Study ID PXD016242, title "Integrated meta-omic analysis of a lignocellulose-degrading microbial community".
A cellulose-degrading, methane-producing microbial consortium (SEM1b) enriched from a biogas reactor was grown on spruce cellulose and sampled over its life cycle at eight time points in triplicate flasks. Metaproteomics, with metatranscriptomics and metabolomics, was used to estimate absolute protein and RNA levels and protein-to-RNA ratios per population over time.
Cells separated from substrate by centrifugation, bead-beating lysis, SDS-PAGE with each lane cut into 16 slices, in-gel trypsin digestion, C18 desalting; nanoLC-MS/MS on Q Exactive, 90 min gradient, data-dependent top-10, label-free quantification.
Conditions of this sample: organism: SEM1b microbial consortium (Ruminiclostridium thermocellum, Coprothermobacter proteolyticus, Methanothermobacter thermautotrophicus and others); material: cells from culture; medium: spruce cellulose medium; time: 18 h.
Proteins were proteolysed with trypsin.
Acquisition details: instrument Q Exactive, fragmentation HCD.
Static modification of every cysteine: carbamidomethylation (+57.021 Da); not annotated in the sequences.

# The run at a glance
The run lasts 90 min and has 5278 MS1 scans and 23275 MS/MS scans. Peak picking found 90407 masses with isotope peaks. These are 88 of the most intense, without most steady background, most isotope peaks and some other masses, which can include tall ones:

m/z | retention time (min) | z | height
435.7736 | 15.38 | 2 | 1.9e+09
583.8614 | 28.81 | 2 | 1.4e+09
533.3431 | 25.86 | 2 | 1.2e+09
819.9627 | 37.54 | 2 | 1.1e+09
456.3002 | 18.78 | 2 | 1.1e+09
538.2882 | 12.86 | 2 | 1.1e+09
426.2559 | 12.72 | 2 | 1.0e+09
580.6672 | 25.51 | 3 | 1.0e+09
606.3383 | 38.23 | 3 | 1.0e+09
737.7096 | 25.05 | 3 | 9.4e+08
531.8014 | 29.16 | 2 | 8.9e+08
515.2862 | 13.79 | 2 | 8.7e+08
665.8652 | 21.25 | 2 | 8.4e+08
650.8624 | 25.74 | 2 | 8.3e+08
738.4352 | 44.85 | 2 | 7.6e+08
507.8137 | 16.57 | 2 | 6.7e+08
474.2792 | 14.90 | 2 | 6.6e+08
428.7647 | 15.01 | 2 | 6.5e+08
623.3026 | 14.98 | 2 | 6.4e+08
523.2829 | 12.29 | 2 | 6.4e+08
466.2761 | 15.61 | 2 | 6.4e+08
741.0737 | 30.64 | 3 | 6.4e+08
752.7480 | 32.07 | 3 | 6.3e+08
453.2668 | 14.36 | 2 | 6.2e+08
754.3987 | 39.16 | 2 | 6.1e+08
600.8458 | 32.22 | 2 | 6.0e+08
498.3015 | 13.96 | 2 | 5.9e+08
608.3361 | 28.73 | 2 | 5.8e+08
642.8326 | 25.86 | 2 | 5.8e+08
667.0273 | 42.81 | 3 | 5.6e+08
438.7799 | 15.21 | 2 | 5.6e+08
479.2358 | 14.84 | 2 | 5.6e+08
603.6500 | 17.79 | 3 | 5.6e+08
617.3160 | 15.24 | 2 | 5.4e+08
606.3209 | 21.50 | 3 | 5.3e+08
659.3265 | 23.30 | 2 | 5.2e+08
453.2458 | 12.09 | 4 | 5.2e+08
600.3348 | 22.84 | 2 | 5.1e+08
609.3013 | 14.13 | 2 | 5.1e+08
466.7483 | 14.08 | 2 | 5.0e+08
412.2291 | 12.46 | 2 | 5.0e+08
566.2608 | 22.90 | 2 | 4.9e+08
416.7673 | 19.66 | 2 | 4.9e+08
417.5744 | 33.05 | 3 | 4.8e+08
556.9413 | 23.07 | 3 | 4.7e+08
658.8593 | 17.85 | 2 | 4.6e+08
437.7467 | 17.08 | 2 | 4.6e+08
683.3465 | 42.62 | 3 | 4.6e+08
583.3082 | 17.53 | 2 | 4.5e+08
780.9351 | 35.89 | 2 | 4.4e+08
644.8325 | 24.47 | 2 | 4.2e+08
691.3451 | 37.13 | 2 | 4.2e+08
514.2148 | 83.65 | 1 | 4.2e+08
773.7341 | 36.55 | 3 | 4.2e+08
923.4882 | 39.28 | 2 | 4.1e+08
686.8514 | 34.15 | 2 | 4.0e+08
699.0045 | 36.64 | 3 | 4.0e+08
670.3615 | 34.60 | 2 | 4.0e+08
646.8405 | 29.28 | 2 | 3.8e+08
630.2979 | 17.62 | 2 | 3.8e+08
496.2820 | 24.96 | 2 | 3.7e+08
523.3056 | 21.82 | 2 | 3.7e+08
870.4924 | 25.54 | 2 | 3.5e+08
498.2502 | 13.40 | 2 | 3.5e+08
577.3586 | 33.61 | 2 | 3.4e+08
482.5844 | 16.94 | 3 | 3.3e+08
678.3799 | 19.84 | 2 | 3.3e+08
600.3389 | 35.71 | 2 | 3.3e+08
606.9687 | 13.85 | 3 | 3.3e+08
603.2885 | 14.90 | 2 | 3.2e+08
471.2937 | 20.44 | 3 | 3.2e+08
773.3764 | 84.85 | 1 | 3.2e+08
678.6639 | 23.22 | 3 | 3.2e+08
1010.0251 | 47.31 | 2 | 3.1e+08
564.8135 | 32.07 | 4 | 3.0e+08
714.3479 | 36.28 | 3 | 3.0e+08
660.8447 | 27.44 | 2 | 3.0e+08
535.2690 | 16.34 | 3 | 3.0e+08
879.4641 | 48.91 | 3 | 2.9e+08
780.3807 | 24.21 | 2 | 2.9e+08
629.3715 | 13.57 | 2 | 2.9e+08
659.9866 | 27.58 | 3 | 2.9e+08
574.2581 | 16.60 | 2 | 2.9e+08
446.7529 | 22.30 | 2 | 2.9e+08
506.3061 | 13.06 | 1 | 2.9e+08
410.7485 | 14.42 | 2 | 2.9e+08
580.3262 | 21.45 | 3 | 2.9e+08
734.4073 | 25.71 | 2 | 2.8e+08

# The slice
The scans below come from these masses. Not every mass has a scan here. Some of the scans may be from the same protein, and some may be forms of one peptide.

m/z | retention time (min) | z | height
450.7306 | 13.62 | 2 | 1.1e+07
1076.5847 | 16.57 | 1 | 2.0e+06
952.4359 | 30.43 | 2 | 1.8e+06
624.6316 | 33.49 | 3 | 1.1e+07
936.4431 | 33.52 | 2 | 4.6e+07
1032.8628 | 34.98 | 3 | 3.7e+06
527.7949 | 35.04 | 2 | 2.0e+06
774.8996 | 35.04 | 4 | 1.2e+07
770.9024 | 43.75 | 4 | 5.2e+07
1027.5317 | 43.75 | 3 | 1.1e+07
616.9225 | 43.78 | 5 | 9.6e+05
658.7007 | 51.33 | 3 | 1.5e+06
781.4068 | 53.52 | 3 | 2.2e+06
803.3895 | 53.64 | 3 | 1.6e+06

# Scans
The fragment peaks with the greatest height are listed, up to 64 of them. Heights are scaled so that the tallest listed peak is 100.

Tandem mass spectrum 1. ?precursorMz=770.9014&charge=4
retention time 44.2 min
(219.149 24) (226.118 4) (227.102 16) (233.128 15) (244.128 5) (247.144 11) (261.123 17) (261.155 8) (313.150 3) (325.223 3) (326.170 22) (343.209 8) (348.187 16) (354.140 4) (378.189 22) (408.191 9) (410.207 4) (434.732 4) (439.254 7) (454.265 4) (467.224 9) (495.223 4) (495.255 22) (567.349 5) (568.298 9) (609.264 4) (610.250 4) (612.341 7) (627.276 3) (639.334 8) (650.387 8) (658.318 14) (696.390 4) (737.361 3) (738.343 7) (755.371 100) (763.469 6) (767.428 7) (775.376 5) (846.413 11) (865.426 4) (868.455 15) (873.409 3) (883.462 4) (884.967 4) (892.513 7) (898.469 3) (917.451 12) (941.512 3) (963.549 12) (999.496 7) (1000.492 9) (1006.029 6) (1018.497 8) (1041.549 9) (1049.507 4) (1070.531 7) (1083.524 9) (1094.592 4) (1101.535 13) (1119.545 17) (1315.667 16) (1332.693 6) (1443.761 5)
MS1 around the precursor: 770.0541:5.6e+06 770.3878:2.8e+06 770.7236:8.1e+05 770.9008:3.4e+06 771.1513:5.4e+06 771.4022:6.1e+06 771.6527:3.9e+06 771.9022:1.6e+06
Peak annotations:
219.149 a2
227.102 int(PE)
233.128 int(PY-CO)
244.128 y2-NH3
247.144 b2
261.123 int(PY)
261.155 y2
325.223 int(PVK)
326.170 int(PEV)
348.187 y3
378.189 y6++
408.191 int(PYF)
410.207 b3
434.732 y7++
439.254 int(PEVL)
454.265 int(VKPE)
495.223 int(PYFS)
495.255 y4
568.298 int(PEVLE)
609.264 int(PYFSN)
639.334 int(PEVLEA)
650.387 int(PVKPEV)
658.318 y5
737.361 y6-H2O
738.343 y6-NH3
755.371 y6
775.376 b6
846.413 b7
868.455 y7
883.462 y15++
884.967 b16++
917.451 b8
941.512 b17++
999.496 y8
1000.492 b9-H2O
1006.029 b18++
1018.497 b9
1041.549 b19++
1070.531 y9
1101.535 b10-H2O
1119.545 b10
1315.667 b12
1443.761 b13
Candidate peptides:
  FVYLDHAATTPVKPEVLEAMLPYFSNK (99%)
From: Cysteine desulfurase IscS (iscS, A3DDC6, Acetivibrio thermocellus)

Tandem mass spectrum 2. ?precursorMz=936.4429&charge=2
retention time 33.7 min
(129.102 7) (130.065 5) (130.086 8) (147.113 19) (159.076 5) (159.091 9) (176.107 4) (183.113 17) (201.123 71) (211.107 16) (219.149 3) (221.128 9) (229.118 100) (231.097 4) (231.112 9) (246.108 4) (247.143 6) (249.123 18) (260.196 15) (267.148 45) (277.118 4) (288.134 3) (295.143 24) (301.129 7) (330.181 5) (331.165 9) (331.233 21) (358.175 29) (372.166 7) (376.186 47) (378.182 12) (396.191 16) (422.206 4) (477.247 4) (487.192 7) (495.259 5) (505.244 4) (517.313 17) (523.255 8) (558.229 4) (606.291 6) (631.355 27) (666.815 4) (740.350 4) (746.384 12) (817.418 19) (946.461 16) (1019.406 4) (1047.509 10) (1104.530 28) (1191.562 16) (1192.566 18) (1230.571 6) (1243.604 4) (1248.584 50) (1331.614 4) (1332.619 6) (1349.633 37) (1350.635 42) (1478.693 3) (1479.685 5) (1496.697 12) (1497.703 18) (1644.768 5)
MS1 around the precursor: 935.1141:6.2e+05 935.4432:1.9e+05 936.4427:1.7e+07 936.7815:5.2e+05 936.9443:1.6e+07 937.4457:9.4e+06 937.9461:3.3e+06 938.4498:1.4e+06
Peak annotations:
129.102 y1-H2O
130.086 y1-NH3
147.113 y1
159.076 int(TG)
159.091 imm(W)
201.123 a2
211.107 b2-H2O
219.149 int(VF-CO)
221.128 int(FT-CO)
229.118 b2
231.097 int(TE)
231.112 int(FT-H2O)
246.108 int(TGS)
247.143 int(VF)
249.123 int(FT)
260.196 y2
267.148 int(FF-CO)
295.143 int(FF)
301.129 int(NW)
331.233 y3
358.175 b3-H2O
372.166 int(NWA)
376.186 b3
378.182 int(FFT-H2O)
396.191 int(FFT)
487.192 int(ADNW)
495.259 a4
505.244 b4-H2O
517.313 y4
523.255 b4
606.291 b5-H2O
631.355 y5
746.384 y6
817.418 y7
946.461 y8
1047.509 y9
1104.530 y10
1191.562 y11
1192.566 y11 isotope
1230.571 y12-H2O
1248.584 y12
1331.614 y13-H2O
1332.619 y13-H2O isotope
1349.633 y13
1350.635 y13 isotope
1478.693 y14-H2O
1479.685 y14-NH3
1496.697 y14
1497.703 y14 isotope
Candidate peptides:
  EVFFTGSGTEADNWAIK (99%)
From: Cysteine desulfurase IscS (iscS, A3DDC6, Acetivibrio thermocellus)

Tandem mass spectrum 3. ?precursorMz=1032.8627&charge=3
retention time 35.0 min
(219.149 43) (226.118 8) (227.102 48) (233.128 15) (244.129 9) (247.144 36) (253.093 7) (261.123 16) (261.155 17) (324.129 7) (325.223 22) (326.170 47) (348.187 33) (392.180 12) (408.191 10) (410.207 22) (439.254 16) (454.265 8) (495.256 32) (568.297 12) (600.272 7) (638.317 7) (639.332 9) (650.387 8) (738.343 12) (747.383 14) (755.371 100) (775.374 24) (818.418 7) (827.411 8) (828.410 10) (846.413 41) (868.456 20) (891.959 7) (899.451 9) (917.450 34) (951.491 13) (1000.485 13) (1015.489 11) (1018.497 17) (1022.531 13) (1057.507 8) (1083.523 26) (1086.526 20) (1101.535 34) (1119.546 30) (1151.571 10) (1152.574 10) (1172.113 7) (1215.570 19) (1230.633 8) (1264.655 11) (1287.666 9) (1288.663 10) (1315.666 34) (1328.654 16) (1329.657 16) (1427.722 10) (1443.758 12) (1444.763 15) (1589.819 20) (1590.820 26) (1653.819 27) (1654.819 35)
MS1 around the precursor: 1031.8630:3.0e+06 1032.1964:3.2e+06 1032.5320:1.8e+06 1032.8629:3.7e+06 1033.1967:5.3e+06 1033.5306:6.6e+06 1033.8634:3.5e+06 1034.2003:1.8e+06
Compared with scan 1, this peptide measures about 15.99 Da heavier. The peaks in common include scan 1's b10, b12, b13, y2, y3, y4, y6 and y7. Shifted by that mass: scan 1's y8 to 1015.489, y9 to 1086.526.
Peak annotations:
219.149 a2
227.102 int(PE)
233.128 int(PY-CO)
244.129 y2-NH3
247.144 b2
253.093 int(DH)
261.123 int(PY)
261.155 y2
324.129 int(DHA)
325.223 int(PVK)
326.170 int(PEV)
348.187 y3
392.180 int(YLD)
408.191 int(PYF)
410.207 b3
439.254 int(PEVL)
454.265 int(VKPE)
495.256 y4
568.297 int(PEVLE)
638.317 b5
639.332 int(PEVLEA)
650.387 int(PVKPEV)
738.343 y6-NH3
747.383 a6
755.371 y6
775.374 b6
818.418 a7
827.411 y14++
846.413 b7
868.456 y7
917.450 b8
951.491 y8-CH4SO
1000.485 b9-H2O
1015.489 y8
1018.497 b9
1022.531 y9-CH4SO
1086.526 y9
1101.535 b10-H2O
1119.546 b10
1151.571 y10-CH4SO
1152.574 y10-CH4SO isotope
1215.570 y10
1264.655 y11-CH4SO
1287.666 a12
1288.663 a12 isotope
1315.666 b12
1328.654 y11
1329.657 y11 isotope
1427.722 y12
1443.758 b13
1444.763 b13 isotope
1589.819 y14-CH4SO
1590.820 y14-CH4SO isotope
1653.819 y14
1654.819 y14 isotope
Candidate peptides:
  FVYLDHAATTPVKPEVLEAM[Oxidation]LPYFSNK (99%)
From: Cysteine desulfurase IscS (iscS, A3DDC6, Acetivibrio thermocellus)

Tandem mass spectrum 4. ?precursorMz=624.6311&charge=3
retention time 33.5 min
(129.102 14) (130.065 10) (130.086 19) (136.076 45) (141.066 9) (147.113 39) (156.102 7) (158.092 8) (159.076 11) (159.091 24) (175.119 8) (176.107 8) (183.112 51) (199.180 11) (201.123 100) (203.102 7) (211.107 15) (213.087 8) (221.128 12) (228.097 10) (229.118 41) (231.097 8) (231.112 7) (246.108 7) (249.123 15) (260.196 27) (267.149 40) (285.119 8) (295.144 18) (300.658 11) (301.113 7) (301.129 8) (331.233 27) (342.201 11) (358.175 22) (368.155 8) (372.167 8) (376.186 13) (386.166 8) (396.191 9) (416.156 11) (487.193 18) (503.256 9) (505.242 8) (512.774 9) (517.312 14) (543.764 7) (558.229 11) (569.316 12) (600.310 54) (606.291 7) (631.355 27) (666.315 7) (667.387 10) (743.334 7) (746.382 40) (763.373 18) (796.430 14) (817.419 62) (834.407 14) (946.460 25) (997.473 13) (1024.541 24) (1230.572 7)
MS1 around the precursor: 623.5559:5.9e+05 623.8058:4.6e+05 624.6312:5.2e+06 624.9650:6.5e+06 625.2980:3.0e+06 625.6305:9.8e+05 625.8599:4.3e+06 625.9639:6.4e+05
Same neutral mass as scan 2, in a different charge state and at about the same time. The peaks in common include scan 2's y1, y2, y3, y4, y5, y6, y7 and y8.
Peak annotations:
129.102 y1-H2O
130.086 y1-NH3
141.066 int(TG-H2O)
147.113 y1
159.076 int(TG)
159.091 imm(W)
201.123 a2
203.102 int(TE-CO)
211.107 b2-H2O
213.087 int(TE-H2O)
221.128 int(FT-CO)
228.097 int(TGS-H2O)
229.118 b2
231.097 int(TE)
231.112 int(FT-H2O)
246.108 int(TGS)
249.123 int(FT)
260.196 y2
267.149 int(FF-CO)
295.144 int(FF)
301.113 int(ADN)
301.129 int(NW)
331.233 y3
358.175 b3-H2O
372.167 int(NWA)
376.186 b3
396.191 int(FFT)
416.156 int(DNW)
487.193 int(ADNW)
505.242 b4-H2O
517.312 y4
543.764 y10-H2O++
606.291 b5-H2O
631.355 y5
666.315 y13-H2O++
746.382 y6
817.419 y7
946.460 y8
1230.572 y12-H2O
Candidate peptides:
  EVFFTGSGTEADNWAIK (99%)
From: Cysteine desulfurase IscS (iscS, A3DDC6, Acetivibrio thermocellus)

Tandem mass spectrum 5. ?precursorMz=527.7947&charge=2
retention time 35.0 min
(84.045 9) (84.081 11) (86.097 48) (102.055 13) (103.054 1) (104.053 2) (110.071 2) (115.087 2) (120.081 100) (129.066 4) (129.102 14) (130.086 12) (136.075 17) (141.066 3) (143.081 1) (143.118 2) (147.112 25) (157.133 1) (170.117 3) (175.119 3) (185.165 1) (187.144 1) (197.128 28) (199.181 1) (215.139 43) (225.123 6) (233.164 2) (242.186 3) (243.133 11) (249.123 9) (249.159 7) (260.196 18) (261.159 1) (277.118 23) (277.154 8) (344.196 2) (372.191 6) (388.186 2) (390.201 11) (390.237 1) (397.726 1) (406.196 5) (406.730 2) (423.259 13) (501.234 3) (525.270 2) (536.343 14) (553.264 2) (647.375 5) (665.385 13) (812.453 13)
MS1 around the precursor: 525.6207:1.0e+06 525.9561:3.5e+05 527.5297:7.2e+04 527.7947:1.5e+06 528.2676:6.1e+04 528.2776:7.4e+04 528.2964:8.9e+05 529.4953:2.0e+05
Peak annotations:
84.045 imm(E-H2O)
84.081 imm(K-NH3)
86.097 imm(L/I)
102.055 a1
120.081 imm(F)
129.102 y1-H2O
130.086 y1-NH3
136.075 imm(Y)
147.112 y1
215.139 a2
225.123 b2-H2O
233.164 int(LF-CO)
242.186 y2-H2O
243.133 b2
249.123 int(FE-CO)
249.159 int(LY-CO)
260.196 y2
261.159 int(LF)
277.118 int(FE)
277.154 int(LY)
372.191 b3-H2O
388.186 int(ELY-H2O)
390.201 b3
390.237 int(LYL)
397.726 y6-H2O++
406.196 int(ELY)
406.730 y6++
423.259 y3
501.234 b4-H2O
536.343 y4
553.264 int(FELY)
647.375 y5-H2O
665.385 y5
812.453 y6
Candidate peptides:
  ELFELYLK (90%)
From: Metal-dependent phosphohydrolase HD sub domain-containing protein (Cthe_2141, A3DHB6, Acetivibrio thermocellus)

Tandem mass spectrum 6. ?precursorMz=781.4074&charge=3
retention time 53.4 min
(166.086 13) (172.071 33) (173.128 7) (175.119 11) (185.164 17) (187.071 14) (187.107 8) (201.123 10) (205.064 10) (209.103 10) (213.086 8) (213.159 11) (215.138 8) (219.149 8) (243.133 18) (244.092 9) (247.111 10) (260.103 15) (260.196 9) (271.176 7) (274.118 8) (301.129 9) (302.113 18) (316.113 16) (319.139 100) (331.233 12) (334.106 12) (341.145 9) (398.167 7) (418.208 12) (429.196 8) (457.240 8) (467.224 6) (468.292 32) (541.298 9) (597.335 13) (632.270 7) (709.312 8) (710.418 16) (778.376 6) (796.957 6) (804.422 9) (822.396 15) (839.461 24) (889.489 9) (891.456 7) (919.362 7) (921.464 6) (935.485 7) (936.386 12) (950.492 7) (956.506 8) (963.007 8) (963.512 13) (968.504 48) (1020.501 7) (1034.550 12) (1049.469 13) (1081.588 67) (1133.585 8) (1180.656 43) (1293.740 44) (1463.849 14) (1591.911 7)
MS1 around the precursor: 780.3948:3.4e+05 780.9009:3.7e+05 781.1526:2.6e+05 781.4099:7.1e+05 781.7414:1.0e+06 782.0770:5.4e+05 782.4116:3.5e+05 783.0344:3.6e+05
Peak annotations:
172.071 b2
185.164 int(LV-CO)
187.071 int(GE)
205.064 int(M[Oxidation]G)
209.103 int(HA)
213.159 int(LV)
215.138 int(LE-CO)
243.133 int(LE)
244.092 int(GEG)
247.111 int(VM[Oxidation])
260.196 y2
301.129 b3-H2O
302.113 b3-NH3
319.139 b3
331.233 y3
334.106 int(M[Oxidation]GE)
418.208 b4
468.292 y4
541.298 y9++
597.335 y5
710.418 y6
839.461 y7
889.489 y17++
919.362 b10-NH3
936.386 b10
950.492 y8-H2O
963.007 y18++
963.512 y18++ isotope
968.504 y8
1049.469 b11
1081.588 y9
1180.656 y10
1293.740 y11
1463.849 y13
1591.911 y15
Candidate peptides:
  NGFVM[Oxidation]GEGAGILVLEELEHALK (75%)

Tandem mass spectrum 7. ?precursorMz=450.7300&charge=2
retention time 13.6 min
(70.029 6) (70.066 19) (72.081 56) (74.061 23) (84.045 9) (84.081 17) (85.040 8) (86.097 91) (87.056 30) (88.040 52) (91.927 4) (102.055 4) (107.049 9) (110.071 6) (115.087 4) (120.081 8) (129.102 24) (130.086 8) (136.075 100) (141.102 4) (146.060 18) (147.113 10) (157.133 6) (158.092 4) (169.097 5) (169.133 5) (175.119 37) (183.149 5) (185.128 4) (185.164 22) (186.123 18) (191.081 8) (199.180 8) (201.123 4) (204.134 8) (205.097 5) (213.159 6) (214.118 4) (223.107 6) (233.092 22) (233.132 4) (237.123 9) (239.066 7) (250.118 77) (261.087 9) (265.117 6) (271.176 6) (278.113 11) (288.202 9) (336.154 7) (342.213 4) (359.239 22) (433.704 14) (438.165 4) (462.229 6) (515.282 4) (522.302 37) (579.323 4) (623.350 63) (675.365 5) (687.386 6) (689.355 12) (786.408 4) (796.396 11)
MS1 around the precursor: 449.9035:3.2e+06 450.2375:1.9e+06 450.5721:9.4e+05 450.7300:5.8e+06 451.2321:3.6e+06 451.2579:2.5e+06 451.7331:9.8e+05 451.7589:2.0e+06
Peak annotations:
74.061 imm(T)
86.097 imm(L/I)
87.056 a1
136.075 imm(Y)
157.133 int(AI-CO)
158.092 y1-NH3
175.119 y1
185.128 int(AI)
237.123 int(YT-CO)
250.118 a2
261.087 b2-NH3
265.117 int(YT)
271.176 y2-NH3
278.113 b2
288.202 y2
336.154 int(TYA)
342.213 y3-NH3
359.239 y3
522.302 y4
623.350 y5
786.408 y6
Candidate peptides:
  NYTYAIR (75%)

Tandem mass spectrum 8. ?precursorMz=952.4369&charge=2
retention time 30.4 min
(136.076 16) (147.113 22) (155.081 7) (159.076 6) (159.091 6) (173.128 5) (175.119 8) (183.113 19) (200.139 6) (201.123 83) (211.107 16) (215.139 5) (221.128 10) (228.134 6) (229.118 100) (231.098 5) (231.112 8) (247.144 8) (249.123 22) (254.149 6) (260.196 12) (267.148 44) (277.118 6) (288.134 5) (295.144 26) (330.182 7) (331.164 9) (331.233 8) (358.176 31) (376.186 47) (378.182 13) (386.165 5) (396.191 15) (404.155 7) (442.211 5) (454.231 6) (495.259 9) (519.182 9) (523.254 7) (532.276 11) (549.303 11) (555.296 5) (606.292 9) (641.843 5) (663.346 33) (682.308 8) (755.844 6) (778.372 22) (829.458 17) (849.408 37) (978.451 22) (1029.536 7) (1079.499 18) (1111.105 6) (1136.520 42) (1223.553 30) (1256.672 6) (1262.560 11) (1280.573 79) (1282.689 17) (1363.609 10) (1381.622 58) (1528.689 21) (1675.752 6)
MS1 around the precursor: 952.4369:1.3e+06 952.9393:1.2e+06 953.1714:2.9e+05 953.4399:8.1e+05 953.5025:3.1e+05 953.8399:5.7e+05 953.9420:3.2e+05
Against scan 4, the neutral mass is about 31.99 Da heavier. Shared peaks include that scan's b2, b3, y1, y2 and y3. Shifted by that mass: that scan's y4 to 549.303, y5 to 663.346, y6 to 778.372, y7 to 849.408, y8 to 978.451.
Peak annotations:
147.113 y1
159.076 int(TG)
159.091 imm(W)
201.123 a2
211.107 b2-H2O
221.128 int(FT-CO)
229.118 b2
231.098 int(TE)
231.112 int(FT-H2O)
247.144 int(VF)
249.123 int(FT)
260.196 y2
267.148 int(FF-CO)
295.144 int(FF)
331.233 y3
358.176 b3-H2O
376.186 b3
378.182 int(FFT-H2O)
396.191 int(FFT)
404.155 int(NW[Dioxidation]A)
495.259 a4
519.182 int(ADNW[Dioxidation])
523.254 b4
532.276 y4-NH3
549.303 y4
606.292 b5-H2O
663.346 y5
682.308 y13-H2O++
755.844 y14-H2O++
778.372 y6
849.408 y7
978.451 y8
1079.499 y9
1136.520 y10
1223.553 y11
1262.560 y12-H2O
1280.573 y12
1363.609 y13-H2O
1381.622 y13
1528.689 y14
1675.752 y15
Candidate peptides:
  EVFFTGSGTEADNW[Dioxidation]AIK (90%)
From: Cysteine desulfurase IscS (iscS, A3DDC6, Acetivibrio thermocellus)

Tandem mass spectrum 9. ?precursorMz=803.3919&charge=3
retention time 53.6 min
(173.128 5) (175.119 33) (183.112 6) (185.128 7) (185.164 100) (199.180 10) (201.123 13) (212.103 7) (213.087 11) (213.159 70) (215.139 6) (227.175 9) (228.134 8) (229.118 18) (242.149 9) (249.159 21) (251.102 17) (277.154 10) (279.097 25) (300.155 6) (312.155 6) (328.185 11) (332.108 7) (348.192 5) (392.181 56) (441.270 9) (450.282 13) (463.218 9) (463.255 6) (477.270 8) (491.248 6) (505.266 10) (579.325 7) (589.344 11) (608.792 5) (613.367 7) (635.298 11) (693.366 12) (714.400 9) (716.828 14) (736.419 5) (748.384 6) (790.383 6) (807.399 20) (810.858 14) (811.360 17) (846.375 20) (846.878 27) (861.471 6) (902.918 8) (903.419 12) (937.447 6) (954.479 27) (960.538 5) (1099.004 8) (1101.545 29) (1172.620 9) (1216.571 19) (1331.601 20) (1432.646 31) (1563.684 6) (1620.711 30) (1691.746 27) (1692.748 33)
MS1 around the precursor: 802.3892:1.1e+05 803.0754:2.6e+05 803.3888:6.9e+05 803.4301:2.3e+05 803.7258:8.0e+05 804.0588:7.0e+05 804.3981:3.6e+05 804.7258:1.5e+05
Peak annotations:
175.119 y1
185.128 int(IA)
185.164 a2
201.123 int(LD-CO)
213.159 b2
229.118 int(LD)
242.149 int(IAG)
249.159 int(YI-CO)
251.102 int(DY-CO)
277.154 int(YI)
279.097 int(DY)
328.185 int(VLD)
332.108 int(TDD)
348.192 int(YIA)
392.181 int(LDY)
441.270 b4
450.282 y3
463.218 int(DYIA)
491.248 int(VLDY)
505.266 int(LDYI)
579.325 y4
608.792 y9++
693.366 y5
716.828 y11++
790.383 y6-NH3
810.858 y13++
811.360 y13++ isotope
846.375 y14++
846.878 y14++ isotope
902.918 y15++
903.419 y15++ isotope
937.447 y7-NH3
954.479 y7
1101.545 y8
1216.571 y9
1331.601 y10
1432.646 y11
1563.684 y12
1620.711 y13
1691.746 y14
1692.748 y14 isotope
Candidate peptides:
  IVLDYIAGMTDDFFNNEFKR (99%)
From: Metal-dependent phosphohydrolase HD sub domain-containing protein (Cthe_2141, A3DHB6, Acetivibrio thermocellus)

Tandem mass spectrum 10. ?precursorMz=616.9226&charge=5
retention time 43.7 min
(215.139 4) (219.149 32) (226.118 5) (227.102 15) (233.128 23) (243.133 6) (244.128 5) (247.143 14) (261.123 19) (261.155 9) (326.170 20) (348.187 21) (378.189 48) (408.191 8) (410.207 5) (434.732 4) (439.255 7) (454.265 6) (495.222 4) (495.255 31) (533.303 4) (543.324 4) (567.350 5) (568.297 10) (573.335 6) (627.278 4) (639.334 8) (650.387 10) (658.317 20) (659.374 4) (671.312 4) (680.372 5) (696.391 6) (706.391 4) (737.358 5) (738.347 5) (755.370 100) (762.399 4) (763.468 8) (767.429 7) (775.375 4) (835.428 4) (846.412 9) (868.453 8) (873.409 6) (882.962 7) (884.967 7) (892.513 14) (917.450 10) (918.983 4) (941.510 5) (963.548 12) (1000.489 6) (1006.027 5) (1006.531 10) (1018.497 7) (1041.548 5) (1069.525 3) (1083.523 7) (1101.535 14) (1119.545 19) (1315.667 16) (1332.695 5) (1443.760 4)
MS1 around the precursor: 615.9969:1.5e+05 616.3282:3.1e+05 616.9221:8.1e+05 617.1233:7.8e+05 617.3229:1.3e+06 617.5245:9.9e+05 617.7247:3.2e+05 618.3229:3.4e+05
Same neutral mass as scan 1, in a different charge state. The peaks in common include that scan's y2, y3, y4, y5, y6, y6++, y7 and y7++.
Peak annotations:
215.139 int(LE-CO)
219.149 a2
227.102 int(PE)
233.128 int(PY-CO)
243.133 int(LE)
244.128 y2-NH3
247.143 b2
261.123 int(PY)
261.155 y2
326.170 int(PEV)
348.187 y3
378.189 y6++
408.191 int(PYF)
410.207 b3
434.732 y7++
439.255 int(PEVL)
454.265 int(VKPE)
495.222 int(PYFS)
495.255 y4
568.297 int(PEVLE)
639.334 int(PEVLEA)
650.387 int(PVKPEV)
658.317 y5
737.358 y6-H2O
738.347 y6-NH3
755.370 y6
762.399 b14-NH3++
775.375 b6
835.428 b15++
846.412 b7
868.453 y7
884.967 b16++
917.450 b8
941.510 b17++
1000.489 b9-H2O
1006.027 b18++
1006.531 b18++ isotope
1018.497 b9
1041.548 b19++
1101.535 b10-H2O
1119.545 b10
1315.667 b12
1443.760 b13
Candidate peptides:
  FVYLDHAATTPVKPEVLEAMLPYFSNK (99%)
From: Cysteine desulfurase IscS (iscS, A3DDC6, Acetivibrio thermocellus)

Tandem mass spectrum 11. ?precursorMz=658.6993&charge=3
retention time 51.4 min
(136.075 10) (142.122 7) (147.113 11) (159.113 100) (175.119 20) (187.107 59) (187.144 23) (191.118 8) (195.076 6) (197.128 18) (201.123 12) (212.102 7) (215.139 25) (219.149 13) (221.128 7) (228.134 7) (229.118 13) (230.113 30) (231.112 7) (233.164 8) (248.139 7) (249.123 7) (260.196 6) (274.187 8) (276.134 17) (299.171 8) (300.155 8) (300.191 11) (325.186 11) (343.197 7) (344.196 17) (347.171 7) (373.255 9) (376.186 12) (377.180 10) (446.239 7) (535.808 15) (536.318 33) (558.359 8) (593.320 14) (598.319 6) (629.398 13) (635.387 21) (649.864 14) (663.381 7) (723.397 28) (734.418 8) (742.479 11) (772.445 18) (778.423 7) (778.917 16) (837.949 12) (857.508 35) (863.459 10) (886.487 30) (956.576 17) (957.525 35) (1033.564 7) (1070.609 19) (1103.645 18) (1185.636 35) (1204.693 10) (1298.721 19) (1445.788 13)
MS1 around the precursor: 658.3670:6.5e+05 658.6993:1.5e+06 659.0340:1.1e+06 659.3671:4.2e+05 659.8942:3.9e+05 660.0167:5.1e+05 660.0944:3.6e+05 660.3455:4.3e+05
Peak annotations:
136.075 imm(Y)
159.113 a2
175.119 y1
187.107 b2
187.144 int(LT-CO)
197.128 int(LT-H2O)
201.123 int(LD-CO)
212.102 int(TQ-H2O)
215.139 int(LT)
229.118 int(LD)
230.113 int(TQ)
248.139 int(QF-CO)
274.187 y2
276.134 int(QF)
299.171 int(LAN)
300.155 int(DLA)
300.191 b3
325.186 int(LTQ-H2O)
343.197 int(LTQ)
373.255 y3
376.186 int(FLD)
377.180 int(TQF)
535.808 y9++
536.318 y4
593.320 y10++
635.387 y5
649.864 y11++
723.397 y12++
772.445 y6
778.423 y13-H2O++
778.917 y13-NH3++
837.949 y14++
886.487 y7
957.525 y8
1070.609 y9
1185.636 y10
1298.721 y11
1445.788 y12
Candidate peptides:
  SVLTQFLDLANHVYVVR (99%)
From: Dihydrofolate synthase/folylpolyglutamate synthase (COPRO5265_0578, B5Y836, Coprothermobacter proteolyticus)

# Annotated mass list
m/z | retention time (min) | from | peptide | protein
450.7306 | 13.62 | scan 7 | NYTYAIR (uncertain) | -
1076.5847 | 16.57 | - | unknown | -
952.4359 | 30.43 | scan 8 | EVFFTGSGTEADNW[Dioxidation]AIK | iscS
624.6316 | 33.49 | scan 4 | EVFFTGSGTEADNWAIK | iscS
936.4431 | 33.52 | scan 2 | EVFFTGSGTEADNWAIK | iscS
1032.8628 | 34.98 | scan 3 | FVYLDHAATTPVKPEVLEAM[Oxidation]LPYFSNK | iscS
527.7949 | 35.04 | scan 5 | ELFELYLK | Metal-dependent phosphohydrolase HD sub domain-containing protein (A3DHB6)
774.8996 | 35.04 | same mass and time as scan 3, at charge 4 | FVYLDHAATTPVKPEVLEAM[Oxidation]LPYFSNK | iscS
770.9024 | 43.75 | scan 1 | FVYLDHAATTPVKPEVLEAMLPYFSNK | iscS
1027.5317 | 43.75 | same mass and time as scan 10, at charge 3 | FVYLDHAATTPVKPEVLEAMLPYFSNK | iscS
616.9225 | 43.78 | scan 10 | FVYLDHAATTPVKPEVLEAMLPYFSNK | iscS
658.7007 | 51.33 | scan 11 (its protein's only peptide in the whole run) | SVLTQFLDLANHVYVVR | Dihydrofolate synthase/folylpolyglutamate synthase (B5Y836) (rests on one peptide)
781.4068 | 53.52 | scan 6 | NGFVM[Oxidation]GEGAGILVLEELEHALK (uncertain) | -
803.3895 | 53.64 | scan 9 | IVLDYIAGMTDDFFNNEFKR | Metal-dependent phosphohydrolase HD sub domain-containing protein (A3DHB6)

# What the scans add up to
- Scans 1, 2, 3, 4, 8 and 10: 2 peptides of Cysteine desulfurase IscS (iscS, A3DDC6, Acetivibrio thermocellus). These scans cover residues 6-32 and 67-83 of its 394 residues.
- Scans 5 and 9: 2 peptides of Metal-dependent phosphohydrolase HD sub domain-containing protein (Cthe_2141, A3DHB6, Acetivibrio thermocellus). These scans cover residues 324-331 and 363-382 of its 395 residues.